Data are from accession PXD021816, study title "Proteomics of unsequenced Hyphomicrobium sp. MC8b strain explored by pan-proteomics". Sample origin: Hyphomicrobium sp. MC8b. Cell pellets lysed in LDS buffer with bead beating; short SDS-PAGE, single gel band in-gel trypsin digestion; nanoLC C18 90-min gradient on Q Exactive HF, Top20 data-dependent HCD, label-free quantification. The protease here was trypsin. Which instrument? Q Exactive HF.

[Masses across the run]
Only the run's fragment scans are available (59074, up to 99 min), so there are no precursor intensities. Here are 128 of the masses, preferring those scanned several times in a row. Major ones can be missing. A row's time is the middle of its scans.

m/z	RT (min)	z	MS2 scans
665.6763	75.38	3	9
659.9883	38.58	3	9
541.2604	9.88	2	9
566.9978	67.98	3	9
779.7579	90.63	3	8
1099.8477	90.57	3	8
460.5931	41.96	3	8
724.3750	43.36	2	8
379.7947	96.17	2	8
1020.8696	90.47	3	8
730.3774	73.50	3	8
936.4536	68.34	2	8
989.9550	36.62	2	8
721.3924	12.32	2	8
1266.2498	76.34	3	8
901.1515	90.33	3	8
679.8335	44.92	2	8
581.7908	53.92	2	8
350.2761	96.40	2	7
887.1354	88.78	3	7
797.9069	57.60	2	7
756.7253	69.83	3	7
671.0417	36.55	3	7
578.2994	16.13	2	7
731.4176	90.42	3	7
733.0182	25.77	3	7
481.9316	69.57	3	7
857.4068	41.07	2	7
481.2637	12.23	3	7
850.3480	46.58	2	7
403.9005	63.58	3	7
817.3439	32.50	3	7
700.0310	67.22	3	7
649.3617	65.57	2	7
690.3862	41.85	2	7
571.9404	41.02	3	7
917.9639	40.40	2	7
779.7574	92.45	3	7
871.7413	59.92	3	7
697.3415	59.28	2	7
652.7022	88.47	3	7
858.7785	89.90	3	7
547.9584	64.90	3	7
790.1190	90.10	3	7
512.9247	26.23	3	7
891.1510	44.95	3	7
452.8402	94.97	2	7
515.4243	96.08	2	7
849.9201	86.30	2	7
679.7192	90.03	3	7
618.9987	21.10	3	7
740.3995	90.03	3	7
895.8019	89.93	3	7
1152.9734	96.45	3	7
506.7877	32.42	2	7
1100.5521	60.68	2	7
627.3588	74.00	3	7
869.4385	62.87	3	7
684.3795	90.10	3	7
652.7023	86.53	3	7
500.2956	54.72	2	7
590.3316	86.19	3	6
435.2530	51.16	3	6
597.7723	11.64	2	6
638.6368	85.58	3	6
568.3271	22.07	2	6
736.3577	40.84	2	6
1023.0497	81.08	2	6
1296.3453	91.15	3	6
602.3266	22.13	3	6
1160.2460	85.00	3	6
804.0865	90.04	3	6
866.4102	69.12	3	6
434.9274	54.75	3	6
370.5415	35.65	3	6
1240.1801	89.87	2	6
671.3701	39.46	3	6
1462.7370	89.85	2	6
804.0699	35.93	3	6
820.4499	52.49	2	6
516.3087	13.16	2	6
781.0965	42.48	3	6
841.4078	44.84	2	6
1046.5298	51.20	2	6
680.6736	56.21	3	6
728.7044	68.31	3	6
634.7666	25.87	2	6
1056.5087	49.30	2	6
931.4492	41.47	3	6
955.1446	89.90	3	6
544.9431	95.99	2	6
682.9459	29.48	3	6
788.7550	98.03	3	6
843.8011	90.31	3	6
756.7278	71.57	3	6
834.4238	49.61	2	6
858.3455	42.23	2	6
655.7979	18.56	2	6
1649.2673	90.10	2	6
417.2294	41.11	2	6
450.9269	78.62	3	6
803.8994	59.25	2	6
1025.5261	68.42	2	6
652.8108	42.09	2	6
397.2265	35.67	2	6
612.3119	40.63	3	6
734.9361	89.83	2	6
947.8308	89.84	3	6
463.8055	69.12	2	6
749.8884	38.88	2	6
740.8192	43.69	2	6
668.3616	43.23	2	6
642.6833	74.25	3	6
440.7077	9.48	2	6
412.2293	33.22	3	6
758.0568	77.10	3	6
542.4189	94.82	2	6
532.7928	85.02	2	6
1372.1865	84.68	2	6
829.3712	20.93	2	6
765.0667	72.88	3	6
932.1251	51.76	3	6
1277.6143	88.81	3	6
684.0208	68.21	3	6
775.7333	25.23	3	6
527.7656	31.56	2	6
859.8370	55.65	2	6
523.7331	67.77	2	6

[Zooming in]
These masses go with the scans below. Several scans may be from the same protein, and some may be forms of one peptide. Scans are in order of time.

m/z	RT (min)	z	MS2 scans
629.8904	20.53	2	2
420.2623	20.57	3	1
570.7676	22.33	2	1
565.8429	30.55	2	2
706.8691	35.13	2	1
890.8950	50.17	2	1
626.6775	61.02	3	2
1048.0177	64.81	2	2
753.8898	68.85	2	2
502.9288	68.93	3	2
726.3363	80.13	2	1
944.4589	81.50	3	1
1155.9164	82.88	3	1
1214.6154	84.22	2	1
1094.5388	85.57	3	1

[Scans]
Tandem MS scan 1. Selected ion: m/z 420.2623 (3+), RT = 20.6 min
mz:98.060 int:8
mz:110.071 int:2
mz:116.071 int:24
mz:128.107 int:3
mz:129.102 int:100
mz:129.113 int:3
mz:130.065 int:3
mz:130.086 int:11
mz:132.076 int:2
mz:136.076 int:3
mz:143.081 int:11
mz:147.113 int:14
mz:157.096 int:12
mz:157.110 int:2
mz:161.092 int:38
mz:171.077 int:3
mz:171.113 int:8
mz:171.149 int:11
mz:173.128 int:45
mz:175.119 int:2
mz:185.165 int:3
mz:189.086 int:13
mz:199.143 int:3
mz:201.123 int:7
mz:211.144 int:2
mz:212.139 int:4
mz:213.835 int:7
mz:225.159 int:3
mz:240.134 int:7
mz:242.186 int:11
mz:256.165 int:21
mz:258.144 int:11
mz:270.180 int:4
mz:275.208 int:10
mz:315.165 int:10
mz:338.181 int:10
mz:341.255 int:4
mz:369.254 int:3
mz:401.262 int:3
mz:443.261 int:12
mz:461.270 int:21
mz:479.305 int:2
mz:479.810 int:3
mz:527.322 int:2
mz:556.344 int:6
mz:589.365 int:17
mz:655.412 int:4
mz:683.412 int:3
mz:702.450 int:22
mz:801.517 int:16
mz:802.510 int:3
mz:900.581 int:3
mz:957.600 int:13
Assigned peaks: 147.113 = y1 +K; 275.208 = y2 +K; 461.270 = y4 +GE; 589.365 = y5 +K; 702.450 = y6 +L; 801.517 = y7 +V; 401.262 = y7++; 900.581 = y8 +V; 957.600 = y9 +G; 479.305 = y9++; 189.086 = b2 +TS; 129.102 = y1-H2O; 130.086 = y1-NH3; 443.261 = y4-H2O; 171.077 = b2-H2O; 161.092 = a2; 240.134 = int. SIG-H2O; 256.165 = int. GVV; 258.144 = int. SIG; 270.180 = int. IGV; 315.165 = int. KGE; 341.255 = int. VLK; 479.810 = y9++ 13C
Top candidate: TSIGVVLKGEKK - confident, 99%

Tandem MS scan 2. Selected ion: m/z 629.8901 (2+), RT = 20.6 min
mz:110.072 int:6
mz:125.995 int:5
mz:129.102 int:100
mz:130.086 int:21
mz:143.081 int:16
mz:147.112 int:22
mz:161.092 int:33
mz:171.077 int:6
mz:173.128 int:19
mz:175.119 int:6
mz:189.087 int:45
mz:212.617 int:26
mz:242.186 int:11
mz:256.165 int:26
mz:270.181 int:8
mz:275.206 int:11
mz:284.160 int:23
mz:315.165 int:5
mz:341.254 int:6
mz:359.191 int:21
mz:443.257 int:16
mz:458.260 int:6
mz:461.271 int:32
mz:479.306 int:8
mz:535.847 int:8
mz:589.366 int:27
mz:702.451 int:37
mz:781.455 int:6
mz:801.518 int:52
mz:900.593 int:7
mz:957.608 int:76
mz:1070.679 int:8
The same neutral mass as scan 1, in a different charge state and at about the same time. Recurring here: that scan's y2, y4, y5, y6, y7, y8, y9 and y9++.
Assigned peaks: 147.112 = y1 +K; 275.206 = y2 +K; 461.271 = y4 +GE; 589.366 = y5 +K; 702.451 = y6 +L; 801.518 = y7 +V; 900.593 = y8 +V; 957.608 = y9 +G; 479.306 = y9++; 535.847 = y10++ +I; 189.087 = b2 +TS; 359.191 = b4 +IG; 458.260 = b5 +V; 129.102 = y1-H2O; 130.086 = y1-NH3; 443.257 = y4-H2O; 171.077 = b2-H2O; 284.160 = b3-H2O; 161.092 = a2; 242.186 = int. LK; 256.165 = int. GVV; 270.181 = int. IGV; 315.165 = int. KGE; 341.254 = int. VLK
Top candidate: TSIGVVLKGEKK - confident, 99%

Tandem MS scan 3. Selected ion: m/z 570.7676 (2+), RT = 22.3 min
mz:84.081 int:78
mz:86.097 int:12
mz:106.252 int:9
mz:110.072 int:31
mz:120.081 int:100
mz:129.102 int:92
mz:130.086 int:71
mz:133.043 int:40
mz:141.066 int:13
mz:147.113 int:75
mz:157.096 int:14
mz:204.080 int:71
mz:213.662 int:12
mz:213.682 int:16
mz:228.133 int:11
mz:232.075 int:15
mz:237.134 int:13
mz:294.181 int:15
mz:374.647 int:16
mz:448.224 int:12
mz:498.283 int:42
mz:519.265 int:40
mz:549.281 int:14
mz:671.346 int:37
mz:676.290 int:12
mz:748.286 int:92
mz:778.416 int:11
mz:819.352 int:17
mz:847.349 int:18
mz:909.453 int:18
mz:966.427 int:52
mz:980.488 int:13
Assigned peaks: 147.113 = y1 +K; 294.181 = y2 +F; 778.416 = y6; 909.453 = y7 +M; 980.488 = y8 +A; 232.075 = b2 +C(cam)A; 748.286 = b6; 374.647 = b6++; 847.349 = b7 +V; 129.102 = y1-H2O; 130.086 = y1-NH3; 133.043 = a1; 204.080 = a2; 84.081 = Imm-K-NH3; 120.081 = Imm-F
Top candidate: C(cam)AMNRDVFK - confident, 99%

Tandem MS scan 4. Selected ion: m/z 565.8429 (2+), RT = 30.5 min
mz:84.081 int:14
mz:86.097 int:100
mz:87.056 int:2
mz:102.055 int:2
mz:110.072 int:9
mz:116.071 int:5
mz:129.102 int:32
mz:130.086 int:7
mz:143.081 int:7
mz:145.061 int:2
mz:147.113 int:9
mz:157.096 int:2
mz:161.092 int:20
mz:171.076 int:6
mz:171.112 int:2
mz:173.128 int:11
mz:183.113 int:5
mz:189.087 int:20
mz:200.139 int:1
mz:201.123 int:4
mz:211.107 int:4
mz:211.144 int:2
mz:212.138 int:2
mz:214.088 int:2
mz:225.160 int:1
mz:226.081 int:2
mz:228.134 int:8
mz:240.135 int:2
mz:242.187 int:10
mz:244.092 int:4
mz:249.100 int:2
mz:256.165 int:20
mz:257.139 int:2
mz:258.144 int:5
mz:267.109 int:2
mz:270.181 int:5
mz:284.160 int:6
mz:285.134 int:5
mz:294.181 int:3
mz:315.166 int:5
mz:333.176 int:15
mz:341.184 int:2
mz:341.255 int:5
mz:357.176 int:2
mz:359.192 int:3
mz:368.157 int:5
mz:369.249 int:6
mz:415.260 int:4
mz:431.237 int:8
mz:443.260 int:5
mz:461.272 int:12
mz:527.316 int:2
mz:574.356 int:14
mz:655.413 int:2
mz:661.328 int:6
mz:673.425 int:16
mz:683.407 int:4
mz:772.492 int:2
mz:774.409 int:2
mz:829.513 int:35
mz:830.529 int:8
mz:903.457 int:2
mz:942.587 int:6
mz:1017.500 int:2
Against scan 1, this peptide measures about 128.09 Da lighter. The peaks in common include scan 1's b2 and y1. Shifted by that mass: scan 1's y4 to 333.176 (y3 here), y5 to 461.272 (y4 here), y6 to 574.356 (y5 here), y7 to 673.425 (y6 here), y8 to 772.492 (y7 here).
Assigned peaks: 147.113 = y1 +K; 333.176 = y3 +GE; 461.272 = y4 +K; 574.356 = y5 +L; 673.425 = y6 +V; 772.492 = y7 +V; 829.513 = y8 +G; 415.260 = y8++; 189.087 = b2 +TS; 359.192 = b4 +IG; 129.102 = y1-H2O; 130.086 = y1-NH3; 258.144 = y2-H2O; 315.166 = y3-H2O; 443.260 = y4-H2O; 655.413 = y6-H2O; 171.076 = b2-H2O; 284.160 = b3-H2O; 341.184 = b4-H2O; 161.092 = a2; 157.096 = int. GV; 171.112 = int. IG; 173.128 = int. SI-CO; 183.113 = int. SI-H2O; 201.123 = int. SI; 242.187 = int. LK; 256.165 = int. GVV; 270.181 = int. IGV; 341.255 = int. VLK; 369.249 = int. IGVV; 84.081 = Imm-K-NH3; 86.097 = Imm-L/I; 102.055 = Imm-E
Top candidate: TSIGVVLKGEK - confident, 99%
Likely interfering peptide: INELTEHFK/2 at m/z 565.80, with 228.134 = b2; 294.181 = y2; 357.176 = b3; 431.237 = y3; 661.328 = y5; 774.409 = y6; 903.457 = y7; 1017.500 = y8

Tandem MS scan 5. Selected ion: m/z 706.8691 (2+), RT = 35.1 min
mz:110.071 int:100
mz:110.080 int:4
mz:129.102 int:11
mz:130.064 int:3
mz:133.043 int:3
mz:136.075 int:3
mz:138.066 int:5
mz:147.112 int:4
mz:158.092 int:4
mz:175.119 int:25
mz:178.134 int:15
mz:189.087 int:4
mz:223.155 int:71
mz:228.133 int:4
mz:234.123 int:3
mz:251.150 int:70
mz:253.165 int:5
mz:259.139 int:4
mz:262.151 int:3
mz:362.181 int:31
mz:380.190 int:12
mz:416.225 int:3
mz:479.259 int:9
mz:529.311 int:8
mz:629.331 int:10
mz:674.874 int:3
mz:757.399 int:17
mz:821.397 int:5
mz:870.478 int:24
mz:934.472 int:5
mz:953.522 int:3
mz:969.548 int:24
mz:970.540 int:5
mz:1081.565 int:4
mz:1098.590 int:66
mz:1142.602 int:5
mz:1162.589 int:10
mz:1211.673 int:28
Assigned peaks: 175.119 = y1 +R; 821.397 = y7; 934.472 = y8 +L; 1162.589 = y10 +EV; 251.150 = b2 +HL; 380.190 = b3 +E; 479.259 = b4 +V; 158.092 = y1-NH3; 259.139 = y2-NH3; 416.225 = y4-CH4SO; 757.399 = y7-CH4SO; 870.478 = y8-CH4SO; 969.548 = y9-CH4SO; 1098.590 = y10-CH4SO; 1211.673 = y11-CH4SO; 629.331 = y11-H2O++; 362.181 = b3-H2O; 223.155 = a2; 674.874 = prec-CH4SO++; 110.071 = Imm-H
Top candidate: HLEVLQNVGM(ox)TR - fairly confident, 90%

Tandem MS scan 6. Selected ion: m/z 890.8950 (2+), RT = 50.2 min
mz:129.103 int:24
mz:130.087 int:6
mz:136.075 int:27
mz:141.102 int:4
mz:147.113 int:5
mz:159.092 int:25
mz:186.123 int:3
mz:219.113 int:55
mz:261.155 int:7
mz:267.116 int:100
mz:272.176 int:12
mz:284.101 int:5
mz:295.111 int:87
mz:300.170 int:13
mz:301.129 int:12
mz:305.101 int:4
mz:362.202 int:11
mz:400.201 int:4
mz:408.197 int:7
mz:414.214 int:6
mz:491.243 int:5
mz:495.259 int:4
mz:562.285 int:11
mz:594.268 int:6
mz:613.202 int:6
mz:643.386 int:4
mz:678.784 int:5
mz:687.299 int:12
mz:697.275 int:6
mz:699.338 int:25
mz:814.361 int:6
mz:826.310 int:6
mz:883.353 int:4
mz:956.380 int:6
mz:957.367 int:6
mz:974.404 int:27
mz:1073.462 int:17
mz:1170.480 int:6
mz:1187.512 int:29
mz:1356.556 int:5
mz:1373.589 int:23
Assigned peaks: 147.113 = y1 +K; 261.155 = y2 +N; 362.202 = y3 +T; 491.243 = y4 +E; 562.285 = y5 +A; 699.338 = y6 +H; 814.361 = y7 +D; 974.404 = y8 +C(cam); 1073.462 = y9 +V; 1187.512 = y10 +N; 1373.589 = y11 +W; 687.299 = y11++; 295.111 = b2 +YM; 408.197 = b3 +I; 594.268 = b4 +W; 129.103 = y1-H2O; 130.087 = y1-NH3; 956.380 = y8-H2O; 957.367 = y8-NH3; 1170.480 = y10-NH3; 1356.556 = y11-NH3; 678.784 = y11-NH3++; 267.116 = a2; 272.176 = int. IW-CO; 300.170 = int. IW; 301.129 = int. WN; 414.214 = int. IWN; 136.075 = Imm-Y; 159.092 = Imm-W
Top candidate: YMIWNVC(cam)DHAETNK - confident, 99%

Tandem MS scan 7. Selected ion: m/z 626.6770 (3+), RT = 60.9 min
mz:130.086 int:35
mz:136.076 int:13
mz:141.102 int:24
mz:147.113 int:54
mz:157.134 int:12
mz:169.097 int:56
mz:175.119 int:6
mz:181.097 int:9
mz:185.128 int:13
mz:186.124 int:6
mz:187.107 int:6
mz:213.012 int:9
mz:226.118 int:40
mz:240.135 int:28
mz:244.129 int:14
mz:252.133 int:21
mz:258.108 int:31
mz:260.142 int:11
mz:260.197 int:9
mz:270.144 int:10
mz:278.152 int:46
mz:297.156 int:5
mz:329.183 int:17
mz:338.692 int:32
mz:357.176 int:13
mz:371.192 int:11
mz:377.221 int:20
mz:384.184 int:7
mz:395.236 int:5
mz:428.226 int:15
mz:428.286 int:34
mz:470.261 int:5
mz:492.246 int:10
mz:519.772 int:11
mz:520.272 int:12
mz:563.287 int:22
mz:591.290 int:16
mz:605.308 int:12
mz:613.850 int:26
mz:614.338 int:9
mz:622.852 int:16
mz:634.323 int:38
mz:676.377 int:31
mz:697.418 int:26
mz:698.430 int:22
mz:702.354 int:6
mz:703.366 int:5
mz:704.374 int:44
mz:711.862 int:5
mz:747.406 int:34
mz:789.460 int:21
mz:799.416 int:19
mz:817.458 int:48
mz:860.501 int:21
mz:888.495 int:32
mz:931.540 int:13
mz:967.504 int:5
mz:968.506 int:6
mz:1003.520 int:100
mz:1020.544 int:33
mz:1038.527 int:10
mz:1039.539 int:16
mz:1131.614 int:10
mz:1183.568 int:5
Assigned peaks: 147.113 = y1 +K; 278.152 = y2 +M; 377.221 = y3 +V; 492.246 = y4 +D; 563.287 = y5 +A; 634.323 = y6 +A; 747.406 = y7 +L; 428.226 = b4; 591.290 = b5 +Y; 704.374 = b6 +I; 817.458 = b7 +L; 888.495 = b8 +A; 1003.520 = b9 +D; 1131.614 = b10 +K; 622.852 = b11++ +L; 130.086 = y1-NH3; 260.142 = y2-H2O; 613.850 = b11-H2O++; 614.338 = b11-NH3++; 244.129 = a3; 676.377 = a6; 789.460 = a7; 860.501 = a8; 157.134 = int. LA-CO; 185.128 = int. LA; 258.108 = int. AAD; 357.176 = int. AADV; 371.192 = int. LAAD; 136.076 = Imm-Y
Top candidate: VGDRYILADKLAADVMK - confident, 99%

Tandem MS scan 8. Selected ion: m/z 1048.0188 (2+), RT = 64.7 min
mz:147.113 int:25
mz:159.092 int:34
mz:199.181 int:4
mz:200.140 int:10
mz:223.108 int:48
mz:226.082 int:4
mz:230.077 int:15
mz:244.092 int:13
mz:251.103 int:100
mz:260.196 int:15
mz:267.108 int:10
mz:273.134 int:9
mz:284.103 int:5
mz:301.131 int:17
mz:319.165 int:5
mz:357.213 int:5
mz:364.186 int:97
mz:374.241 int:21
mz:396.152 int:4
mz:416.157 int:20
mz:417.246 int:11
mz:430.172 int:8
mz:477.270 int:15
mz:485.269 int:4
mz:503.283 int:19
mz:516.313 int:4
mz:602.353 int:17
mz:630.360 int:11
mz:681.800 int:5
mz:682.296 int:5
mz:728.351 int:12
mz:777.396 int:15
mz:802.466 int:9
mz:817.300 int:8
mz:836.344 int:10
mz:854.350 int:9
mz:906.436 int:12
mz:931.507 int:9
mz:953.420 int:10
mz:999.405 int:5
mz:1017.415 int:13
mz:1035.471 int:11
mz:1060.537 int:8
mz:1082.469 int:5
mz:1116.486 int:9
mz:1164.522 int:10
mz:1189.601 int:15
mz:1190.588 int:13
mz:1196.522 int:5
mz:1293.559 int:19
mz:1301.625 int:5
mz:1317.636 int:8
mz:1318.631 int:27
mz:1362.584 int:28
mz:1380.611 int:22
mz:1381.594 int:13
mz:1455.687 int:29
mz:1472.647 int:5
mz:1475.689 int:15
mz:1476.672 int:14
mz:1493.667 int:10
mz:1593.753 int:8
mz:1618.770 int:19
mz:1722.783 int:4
Assigned peaks: 147.113 = y1 +K; 260.196 = y2 +I; 374.241 = y3 +N; 503.283 = y4 +E; 602.353 = y5 +V; 802.466 = y7 +SL; 931.507 = y8 +E; 1060.537 = y9 +E; 1189.601 = y10 +E; 1318.631 = y11 +E; 1455.687 = y12 +H; 728.351 = y12++; 1618.770 = y13 +Y; 251.103 = b2 +SY; 364.186 = b3 +L; 477.270 = b4 +I; 777.396 = b6 +YH; 906.436 = b7 +E; 1035.471 = b8 +E; 1164.522 = b9 +E; 1293.559 = b10 +E; 1380.611 = b11 +S; 1493.667 = b12 +L; 357.213 = y3-NH3; 485.269 = y4-H2O; 1301.625 = y11-NH3; 1362.584 = b11-H2O; 681.800 = b11-H2O++; 1475.689 = b12-H2O; 223.108 = a2; 226.082 = int. EN-H2O; 244.092 = int. EN; 267.108 = int. HE; 273.134 = int. YH-CO; 301.131 = int. YH; 396.152 = int. HEE; 430.172 = int. YHE; 682.296 = b11-H2O++ 13C
Top candidate: SYLIYHEEEESLVENIK - confident, 99%

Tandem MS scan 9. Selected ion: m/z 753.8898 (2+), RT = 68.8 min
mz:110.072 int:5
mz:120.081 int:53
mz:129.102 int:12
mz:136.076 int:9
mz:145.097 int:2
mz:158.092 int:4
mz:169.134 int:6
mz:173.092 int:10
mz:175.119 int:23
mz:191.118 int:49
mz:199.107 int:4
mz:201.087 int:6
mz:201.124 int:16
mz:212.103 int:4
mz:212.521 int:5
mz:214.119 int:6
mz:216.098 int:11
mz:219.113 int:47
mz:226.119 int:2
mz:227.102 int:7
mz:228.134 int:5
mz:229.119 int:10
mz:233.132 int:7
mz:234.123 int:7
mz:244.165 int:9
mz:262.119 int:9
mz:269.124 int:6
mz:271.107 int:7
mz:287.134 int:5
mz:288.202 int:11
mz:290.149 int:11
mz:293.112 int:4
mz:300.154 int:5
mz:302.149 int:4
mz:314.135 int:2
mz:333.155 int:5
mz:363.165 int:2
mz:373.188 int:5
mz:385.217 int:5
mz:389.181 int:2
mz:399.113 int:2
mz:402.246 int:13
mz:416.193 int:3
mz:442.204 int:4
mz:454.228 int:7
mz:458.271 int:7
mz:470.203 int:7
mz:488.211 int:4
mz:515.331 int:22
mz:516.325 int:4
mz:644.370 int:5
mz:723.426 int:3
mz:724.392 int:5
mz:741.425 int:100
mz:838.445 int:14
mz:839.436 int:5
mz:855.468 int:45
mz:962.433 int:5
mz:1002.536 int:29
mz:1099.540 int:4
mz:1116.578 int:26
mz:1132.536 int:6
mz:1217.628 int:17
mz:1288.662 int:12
Assigned peaks: 175.119 = y1 +R; 288.202 = y2 +L; 402.246 = y3 +N; 515.331 = y4 +I; 644.370 = y5 +E; 741.425 = y6 +P; 855.468 = y7 +N; 1002.536 = y8 +F; 1116.578 = y9 +N; 1217.628 = y10 +T; 1288.662 = y11 +A; 219.113 = b2 +AF; 290.149 = b3 +A; 158.092 = y1-NH3; 385.217 = y3-NH3; 724.392 = y6-NH3; 838.445 = y7-NH3; 373.188 = b4-H2O; 488.211 = b5-NH3; 191.118 = a2; 145.097 = int. AT-CO; 173.092 = int. AT; 199.107 = int. PE-CO; 212.103 = int. NP; 216.098 = int. TN; 227.102 = int. PE; 228.134 = int. IN; 234.123 = int. NF-CO; 262.119 = int. NF; 269.124 = int. ATN-H2O; 287.134 = int. ATN; 363.165 = int. TNF; 454.228 = int. NPEI; 120.081 = Imm-F
Top candidate: AFATNFNPEINLR - confident, 99%

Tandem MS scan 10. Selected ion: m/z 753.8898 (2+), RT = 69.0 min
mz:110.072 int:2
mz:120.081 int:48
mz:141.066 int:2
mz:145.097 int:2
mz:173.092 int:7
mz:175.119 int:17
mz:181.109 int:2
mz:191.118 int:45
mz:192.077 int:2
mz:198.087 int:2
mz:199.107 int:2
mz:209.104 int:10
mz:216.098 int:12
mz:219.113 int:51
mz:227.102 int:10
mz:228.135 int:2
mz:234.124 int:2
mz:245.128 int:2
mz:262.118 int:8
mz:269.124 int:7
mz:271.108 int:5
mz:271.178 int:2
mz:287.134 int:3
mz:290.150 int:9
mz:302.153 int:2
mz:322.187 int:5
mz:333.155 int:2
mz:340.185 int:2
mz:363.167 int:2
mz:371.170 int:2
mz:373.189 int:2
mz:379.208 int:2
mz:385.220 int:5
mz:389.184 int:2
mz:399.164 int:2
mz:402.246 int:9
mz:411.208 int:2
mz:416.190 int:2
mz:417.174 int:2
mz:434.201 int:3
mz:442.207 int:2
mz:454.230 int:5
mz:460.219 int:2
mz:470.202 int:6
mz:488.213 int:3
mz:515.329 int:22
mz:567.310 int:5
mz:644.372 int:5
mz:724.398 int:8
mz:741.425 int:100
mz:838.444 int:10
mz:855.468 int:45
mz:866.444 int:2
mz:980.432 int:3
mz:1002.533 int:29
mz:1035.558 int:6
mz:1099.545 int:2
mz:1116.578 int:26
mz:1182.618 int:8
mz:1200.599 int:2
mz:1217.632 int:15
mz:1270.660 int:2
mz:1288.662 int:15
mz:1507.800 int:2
The same precursor as scan 9 and at about the same time. Shared peaks include scan 9's y4, y5, y6, y7, y8, y9, y10 and y11.
Assigned peaks: 175.119 = y1 +R; 402.246 = y3 +NL; 515.329 = y4 +I; 644.372 = y5 +E; 741.425 = y6 +P; 855.468 = y7 +N; 1002.533 = y8 +F; 1116.578 = y9 +N; 1217.632 = y10 +T; 1288.662 = y11 +A; 219.113 = b2 +AF; 290.150 = b3 +A; 271.178 = y2-NH3; 385.220 = y3-NH3; 724.398 = y6-NH3; 838.444 = y7-NH3; 1099.545 = y9-NH3; 1200.599 = y10-NH3; 1270.660 = y11-H2O; 373.189 = b4-H2O; 488.213 = b5-NH3; 191.118 = a2; 145.097 = int. AT-CO; 173.092 = int. AT; 198.087 = int. TN-H2O; 199.107 = int. PE-CO; 216.098 = int. TN; 227.102 = int. PE; 228.135 = int. IN; 234.124 = int. NF-CO; 262.118 = int. NF; 269.124 = int. ATN-H2O; 287.134 = int. ATN; 340.185 = int. PEI; 363.167 = int. TNF; 434.201 = int. FATN; 454.230 = int. NPEI; 567.310 = int. PEINL; 120.081 = Imm-F
Top candidate: AFATNFNPEINLR - confident, 99%

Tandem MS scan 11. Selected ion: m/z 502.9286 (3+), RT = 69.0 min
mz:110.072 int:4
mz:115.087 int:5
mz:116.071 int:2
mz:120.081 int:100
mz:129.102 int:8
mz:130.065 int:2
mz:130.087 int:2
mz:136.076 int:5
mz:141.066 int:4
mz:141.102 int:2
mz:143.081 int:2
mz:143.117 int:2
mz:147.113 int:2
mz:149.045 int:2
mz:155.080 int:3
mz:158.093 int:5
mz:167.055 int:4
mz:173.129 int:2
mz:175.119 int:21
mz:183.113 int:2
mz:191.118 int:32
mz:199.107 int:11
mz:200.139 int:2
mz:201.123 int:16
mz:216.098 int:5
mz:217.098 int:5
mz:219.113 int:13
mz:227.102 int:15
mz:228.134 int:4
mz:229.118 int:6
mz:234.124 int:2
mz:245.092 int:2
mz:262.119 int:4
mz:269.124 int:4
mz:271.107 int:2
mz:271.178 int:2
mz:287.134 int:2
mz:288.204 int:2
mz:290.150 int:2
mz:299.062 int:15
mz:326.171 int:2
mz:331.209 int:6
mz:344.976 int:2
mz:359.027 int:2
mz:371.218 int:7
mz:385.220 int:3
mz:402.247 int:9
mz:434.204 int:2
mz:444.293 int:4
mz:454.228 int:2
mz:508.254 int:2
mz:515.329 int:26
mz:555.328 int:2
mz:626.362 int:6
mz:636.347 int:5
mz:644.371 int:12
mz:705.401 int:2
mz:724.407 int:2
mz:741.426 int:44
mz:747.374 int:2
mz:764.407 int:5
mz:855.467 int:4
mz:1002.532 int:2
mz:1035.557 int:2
The same neutral mass as scan 9, in a different charge state and at about the same time. Shared peaks include scan 9's y1, y2, y3, y4, y5, y6, y7 and y8.
Assigned peaks: 175.119 = y1 +R; 288.204 = y2 +L; 402.247 = y3 +N; 515.329 = y4 +I; 644.371 = y5 +E; 741.426 = y6 +P; 371.218 = y6++; 855.467 = y7 +N; 1002.532 = y8 +F; 219.113 = b2 +AF; 290.150 = b3 +A; 158.093 = y1-NH3; 271.178 = y2-NH3; 385.220 = y3-NH3; 626.362 = y5-H2O; 724.407 = y6-NH3; 191.118 = a2; 199.107 = int. PE-CO; 200.139 = int. IN-CO; 216.098 = int. TN; 227.102 = int. PE; 228.134 = int. IN; 234.124 = int. NF-CO; 262.119 = int. NF; 269.124 = int. ATN-H2O; 287.134 = int. ATN; 434.204 = int. FATN; 454.228 = int. NPEI; 120.081 = Imm-F
Top candidate: AFATNFNPEINLR - confident, 99%

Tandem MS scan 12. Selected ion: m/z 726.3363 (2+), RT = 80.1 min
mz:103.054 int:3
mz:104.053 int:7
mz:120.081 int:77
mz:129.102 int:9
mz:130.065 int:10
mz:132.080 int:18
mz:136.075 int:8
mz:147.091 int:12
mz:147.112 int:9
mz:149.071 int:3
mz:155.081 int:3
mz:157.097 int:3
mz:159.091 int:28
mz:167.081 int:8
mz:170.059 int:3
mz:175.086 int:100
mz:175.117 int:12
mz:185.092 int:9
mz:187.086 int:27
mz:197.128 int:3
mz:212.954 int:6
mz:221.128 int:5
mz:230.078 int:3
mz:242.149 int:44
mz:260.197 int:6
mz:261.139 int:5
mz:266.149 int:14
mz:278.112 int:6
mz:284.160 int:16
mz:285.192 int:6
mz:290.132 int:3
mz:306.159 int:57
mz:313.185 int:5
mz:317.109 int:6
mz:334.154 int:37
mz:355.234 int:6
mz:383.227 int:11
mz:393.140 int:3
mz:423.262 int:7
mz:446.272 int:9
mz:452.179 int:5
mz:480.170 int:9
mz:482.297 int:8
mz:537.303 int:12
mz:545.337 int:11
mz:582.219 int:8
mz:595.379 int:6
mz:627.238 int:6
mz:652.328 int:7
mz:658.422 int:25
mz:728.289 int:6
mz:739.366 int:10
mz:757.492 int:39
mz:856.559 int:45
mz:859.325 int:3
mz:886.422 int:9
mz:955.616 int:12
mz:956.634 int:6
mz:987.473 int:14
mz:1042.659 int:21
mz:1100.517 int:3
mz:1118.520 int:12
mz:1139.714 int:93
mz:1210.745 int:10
Assigned peaks: 147.112 = y1 +K; 260.197 = y2 +I; 423.262 = y3 +Y; 537.303 = y4 +N; 652.328 = y5 +D; 739.366 = y6 +S; 886.422 = y7 +F; 987.473 = y8 +T; 1118.520 = y9 +M; 334.154 = b2 +FW; 129.102 = y1-H2O; 1100.517 = y9-H2O; 306.159 = a2; 317.109 = int. SDN; 393.140 = int. DNY; 480.170 = int. SDNY; 104.053 = Imm-M; 120.081 = Imm-F; 136.075 = Imm-Y; 159.091 = Imm-W
Top candidate: FWMTFSDNYIK - confident, 99%
Likely interfering peptide: AGIAPSVVVIVATVR/2 at m/z 726.45, with 175.117 = y1; 242.149 = b3; 313.185 = b4; 446.272 = y4; 545.337 = y5; 658.422 = y6; 757.492 = y7; 856.559 = y8; 1042.659 = y10; 1139.714 = y11; 1210.745 = y12

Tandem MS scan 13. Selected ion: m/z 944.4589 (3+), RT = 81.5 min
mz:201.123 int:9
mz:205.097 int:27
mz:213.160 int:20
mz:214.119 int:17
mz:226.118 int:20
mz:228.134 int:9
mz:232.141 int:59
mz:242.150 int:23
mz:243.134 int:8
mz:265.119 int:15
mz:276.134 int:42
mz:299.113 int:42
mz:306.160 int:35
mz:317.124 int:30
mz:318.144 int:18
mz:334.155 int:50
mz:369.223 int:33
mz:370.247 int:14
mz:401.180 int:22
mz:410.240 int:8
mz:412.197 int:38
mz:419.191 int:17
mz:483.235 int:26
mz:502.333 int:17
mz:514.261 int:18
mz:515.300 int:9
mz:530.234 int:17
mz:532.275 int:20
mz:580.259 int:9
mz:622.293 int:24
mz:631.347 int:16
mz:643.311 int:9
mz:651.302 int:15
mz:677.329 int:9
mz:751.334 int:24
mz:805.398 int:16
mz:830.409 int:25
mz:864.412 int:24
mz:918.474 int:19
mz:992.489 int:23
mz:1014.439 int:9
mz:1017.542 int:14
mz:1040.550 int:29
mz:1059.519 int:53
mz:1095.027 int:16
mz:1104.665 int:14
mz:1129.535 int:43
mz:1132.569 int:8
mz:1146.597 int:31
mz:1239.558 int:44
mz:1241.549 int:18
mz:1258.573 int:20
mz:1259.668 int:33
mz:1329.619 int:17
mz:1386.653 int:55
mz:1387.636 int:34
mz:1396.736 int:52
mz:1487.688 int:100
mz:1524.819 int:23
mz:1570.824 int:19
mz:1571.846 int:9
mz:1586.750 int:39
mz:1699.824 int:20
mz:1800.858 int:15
Assigned peaks: 677.329 = y6; 805.398 = y7 +Q; 918.474 = y8 +L; 1017.542 = y9 +V; 1146.597 = y10 +E; 1259.668 = y11 +L; 1396.736 = y12 +H; 1524.819 = y13 +K; 1059.519 = y18++; 334.155 = b2 +FW; 306.160 = a2
Top candidate: FWMTFSDN(deam)YIKHLEVLQNVGMTR at M+1 - leaning, 80%; alternatively FWMTFSDNYIKHLEVLQNVGMTR at M+2 - doubtful, 10%

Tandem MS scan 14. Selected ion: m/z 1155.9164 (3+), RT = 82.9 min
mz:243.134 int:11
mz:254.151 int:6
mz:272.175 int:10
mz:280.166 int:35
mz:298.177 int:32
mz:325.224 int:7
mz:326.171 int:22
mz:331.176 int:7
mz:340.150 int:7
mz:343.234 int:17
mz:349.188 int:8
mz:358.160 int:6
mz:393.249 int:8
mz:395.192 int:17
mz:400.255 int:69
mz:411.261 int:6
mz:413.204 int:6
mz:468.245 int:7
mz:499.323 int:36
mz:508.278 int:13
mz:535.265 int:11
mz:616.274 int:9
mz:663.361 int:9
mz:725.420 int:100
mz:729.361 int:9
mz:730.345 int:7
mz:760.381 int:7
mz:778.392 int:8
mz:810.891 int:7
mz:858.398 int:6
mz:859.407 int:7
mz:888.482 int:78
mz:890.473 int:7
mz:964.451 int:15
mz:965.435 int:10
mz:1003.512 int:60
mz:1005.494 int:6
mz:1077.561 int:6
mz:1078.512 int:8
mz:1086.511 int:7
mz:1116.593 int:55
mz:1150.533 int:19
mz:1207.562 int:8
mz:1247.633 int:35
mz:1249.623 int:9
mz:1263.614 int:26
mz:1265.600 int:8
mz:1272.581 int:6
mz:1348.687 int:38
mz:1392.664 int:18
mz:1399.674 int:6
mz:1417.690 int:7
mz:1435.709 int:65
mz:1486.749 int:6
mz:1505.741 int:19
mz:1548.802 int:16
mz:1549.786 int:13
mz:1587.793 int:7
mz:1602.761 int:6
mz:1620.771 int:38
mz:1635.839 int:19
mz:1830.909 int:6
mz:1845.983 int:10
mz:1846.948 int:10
Assigned peaks: 343.234 = y3 +PVK; 400.255 = y4 +G; 499.323 = y5 +V; 725.420 = y7 +PE; 888.482 = y8 +Y; 1003.512 = y9 +D; 1116.593 = y10 +I; 1247.633 = y11 +M; 1348.687 = y12 +T; 1435.709 = y13 +S; 1548.802 = y14 +I; 1635.839 = y15 +S; 1845.983 = y17 +PL; 349.188 = b3 +GKY; 535.265 = b4 +W; 663.361 = b5 +K; 778.392 = b6 +D; 964.451 = b8 +GE; 1150.533 = b9 +W; 1263.614 = b10 +I; 1392.664 = b11 +E; 1505.741 = b12 +I; 1620.771 = b13 +D; 810.891 = b13++; 859.407 = b14++ +P; 1830.909 = b15 +L; 325.224 = y3-H2O; 1417.690 = y13-H2O; 331.176 = b3-H2O; 760.381 = b6-H2O; 1602.761 = b13-H2O; 243.134 = int. IE; 254.151 = int. VGP; 280.166 = int. PLS-H2O; 298.177 = int. PLS; 326.171 = int. IDP; 340.150 = int. EID-H2O; 358.160 = int. EID; 411.261 = int. PLSI; 413.204 = int. DPLS
Top candidate: GKYWKDGEWIEIDPLSISTMIDYPEVGPVK - confident, 99%

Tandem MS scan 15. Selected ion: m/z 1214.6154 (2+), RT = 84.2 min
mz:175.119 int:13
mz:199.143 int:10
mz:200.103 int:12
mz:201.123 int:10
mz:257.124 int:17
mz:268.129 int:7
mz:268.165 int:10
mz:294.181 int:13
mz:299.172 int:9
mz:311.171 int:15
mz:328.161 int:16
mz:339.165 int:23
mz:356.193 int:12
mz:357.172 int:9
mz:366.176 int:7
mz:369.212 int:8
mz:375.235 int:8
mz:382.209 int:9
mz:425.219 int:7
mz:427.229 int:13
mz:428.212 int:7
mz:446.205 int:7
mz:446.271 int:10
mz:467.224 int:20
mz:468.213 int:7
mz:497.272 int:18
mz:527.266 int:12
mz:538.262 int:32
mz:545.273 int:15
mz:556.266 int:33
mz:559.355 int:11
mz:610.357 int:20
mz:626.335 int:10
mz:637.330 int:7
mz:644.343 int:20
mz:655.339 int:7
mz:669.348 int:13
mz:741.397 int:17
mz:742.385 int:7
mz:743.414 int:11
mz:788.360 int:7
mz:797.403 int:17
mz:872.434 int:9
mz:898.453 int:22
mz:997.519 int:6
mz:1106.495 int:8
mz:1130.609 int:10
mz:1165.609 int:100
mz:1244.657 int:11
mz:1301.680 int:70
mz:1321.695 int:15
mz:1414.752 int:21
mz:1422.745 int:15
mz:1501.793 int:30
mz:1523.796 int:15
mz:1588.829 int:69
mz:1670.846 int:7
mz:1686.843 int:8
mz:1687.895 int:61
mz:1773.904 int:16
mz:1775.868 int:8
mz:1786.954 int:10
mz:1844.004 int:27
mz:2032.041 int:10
Assigned peaks: 294.181 = y2 +FK; 425.219 = y3 +M; 669.348 = y5 +IM; 797.403 = y7 +GA; 898.453 = y8 +T; 997.519 = y9 +V; 1165.609 = y11 +PA; 1321.695 = y13 +GV; 1422.745 = y14 +T; 1523.796 = y15 +T; 1686.843 = y16 +Y; 1773.904 = y17 +S; 357.172 = b4; 556.266 = b6 +QA; 655.339 = b7 +V; 268.129 = b3-H2O; 339.165 = b4-H2O; 467.224 = b5-H2O; 468.213 = b5-NH3; 538.262 = b6-H2O; 637.330 = b7-H2O; 1670.846 = b18-H2O; 201.123 = a2; 257.124 = int. GAQ; 268.165 = int. VPA; 299.172 = int. QAV; 328.161 = int. GAQA; 356.193 = int. VGAQ; 369.212 = int. PAVT; 497.272 = int. PAVTGA
Top candidate: EVGAQAVSYTTGVPAVTGAIMMFK - confident, 99%

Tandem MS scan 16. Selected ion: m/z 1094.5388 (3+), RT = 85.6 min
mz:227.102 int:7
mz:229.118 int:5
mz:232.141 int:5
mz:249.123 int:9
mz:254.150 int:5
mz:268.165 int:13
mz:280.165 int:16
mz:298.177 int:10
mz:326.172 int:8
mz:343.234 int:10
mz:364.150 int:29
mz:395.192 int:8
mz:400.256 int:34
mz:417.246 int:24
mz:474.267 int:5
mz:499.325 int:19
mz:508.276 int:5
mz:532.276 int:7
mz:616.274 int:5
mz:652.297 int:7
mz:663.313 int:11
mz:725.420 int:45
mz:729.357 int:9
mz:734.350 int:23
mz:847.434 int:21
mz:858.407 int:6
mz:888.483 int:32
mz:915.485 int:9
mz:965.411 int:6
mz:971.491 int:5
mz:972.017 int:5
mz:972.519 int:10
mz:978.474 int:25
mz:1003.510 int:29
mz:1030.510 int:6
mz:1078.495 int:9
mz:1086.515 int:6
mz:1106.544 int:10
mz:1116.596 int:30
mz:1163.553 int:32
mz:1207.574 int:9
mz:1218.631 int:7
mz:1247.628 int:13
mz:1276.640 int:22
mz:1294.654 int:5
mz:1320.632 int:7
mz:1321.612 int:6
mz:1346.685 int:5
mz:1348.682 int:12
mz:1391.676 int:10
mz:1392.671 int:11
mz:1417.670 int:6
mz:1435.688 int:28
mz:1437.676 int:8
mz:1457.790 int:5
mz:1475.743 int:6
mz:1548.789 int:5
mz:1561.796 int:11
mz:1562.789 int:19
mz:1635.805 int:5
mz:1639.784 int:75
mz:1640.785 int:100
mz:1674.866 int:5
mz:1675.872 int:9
Assigned peaks: 343.234 = y3 +PVK; 400.256 = y4 +G; 499.325 = y5 +V; 725.420 = y7 +PE; 888.483 = y8 +Y; 1003.510 = y9 +D; 1116.596 = y10 +I; 1247.628 = y11 +M; 1348.682 = y12 +T; 1435.688 = y13 +S; 1548.789 = y14 +I; 1635.805 = y15 +S; 965.411 = b7; 1078.495 = b8 +I; 1320.632 = b10 +EI; 1391.676 = b23++; 652.297 = b10-NH3++; 1417.670 = b11-H2O; 858.407 = b14-NH3++; 254.150 = int. VGP; 280.165 = int. PLS-H2O; 298.177 = int. PLS; 326.172 = int. IDP
Top candidate: YWKDGEWIEIDPLSISTMIDYPEVGPVK at M+1 - confident, 99%

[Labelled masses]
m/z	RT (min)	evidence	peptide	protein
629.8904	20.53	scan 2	TSIGVVLKGEKK	Carboxynorspermidine dehydrogenase (A0A1I7NWY4)
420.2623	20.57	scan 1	TSIGVVLKGEKK	Carboxynorspermidine dehydrogenase (A0A1I7NWY4)
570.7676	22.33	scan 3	C(cam)AMNRDVFK	Carboxynorspermidine dehydrogenase (A0A1I7NWY4)
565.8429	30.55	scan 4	TSIGVVLKGEK	Carboxynorspermidine dehydrogenase (A0A1I7NWY4)
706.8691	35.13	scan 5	HLEVLQNVGM(ox)TR	Carboxynorspermidine dehydrogenase (A0A1I7NWY4)
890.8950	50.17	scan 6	YMIWNVC(cam)DHAETNK	Carboxynorspermidine dehydrogenase (A0A1I7NWY4)
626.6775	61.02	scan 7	VGDRYILADKLAADVMK	-
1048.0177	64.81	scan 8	SYLIYHEEEESLVENIK	Carboxynorspermidine dehydrogenase (A0A1I7NWY4)
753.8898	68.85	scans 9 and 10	AFATNFNPEINLR	Carboxynorspermidine dehydrogenase (A0A1I7NWY4)
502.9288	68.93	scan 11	AFATNFNPEINLR	Carboxynorspermidine dehydrogenase (A0A1I7NWY4)
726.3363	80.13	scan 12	FWMTFSDNYIK	Carboxynorspermidine dehydrogenase (A0A1I7NWY4)
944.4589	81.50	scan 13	FWMTFSDN(deam)YIKHLEVLQNVGMTR at M+1 (uncertain)	Carboxynorspermidine dehydrogenase (A0A1I7NWY4)
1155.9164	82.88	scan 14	GKYWKDGEWIEIDPLSISTMIDYPEVGPVK	Carboxynorspermidine dehydrogenase (A0A1I7NWY4) (or a close relative)
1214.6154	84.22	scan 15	EVGAQAVSYTTGVPAVTGAIMMFK	Carboxynorspermidine dehydrogenase (A0A1I7NWY4)
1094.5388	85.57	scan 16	YWKDGEWIEIDPLSISTMIDYPEVGPVK at M+1	Carboxynorspermidine dehydrogenase (A0A1I7NWY4) (or a close relative)

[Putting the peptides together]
- Scans 1, 2, 3, 4, 5, 6, 8, 9, 10, 11, 12, 13, 14, 15 and 16: 12 peptides of Carboxynorspermidine dehydrogenase (SAMN04488557_4188, A0A1I7NWY4, Hyphomicrobium facile). These scans cover residues 50-58, 204-216, 222-268, 275-297, 332-343 and 349-386 of its 434 residues. 2 of the peptides could also come from a close relative.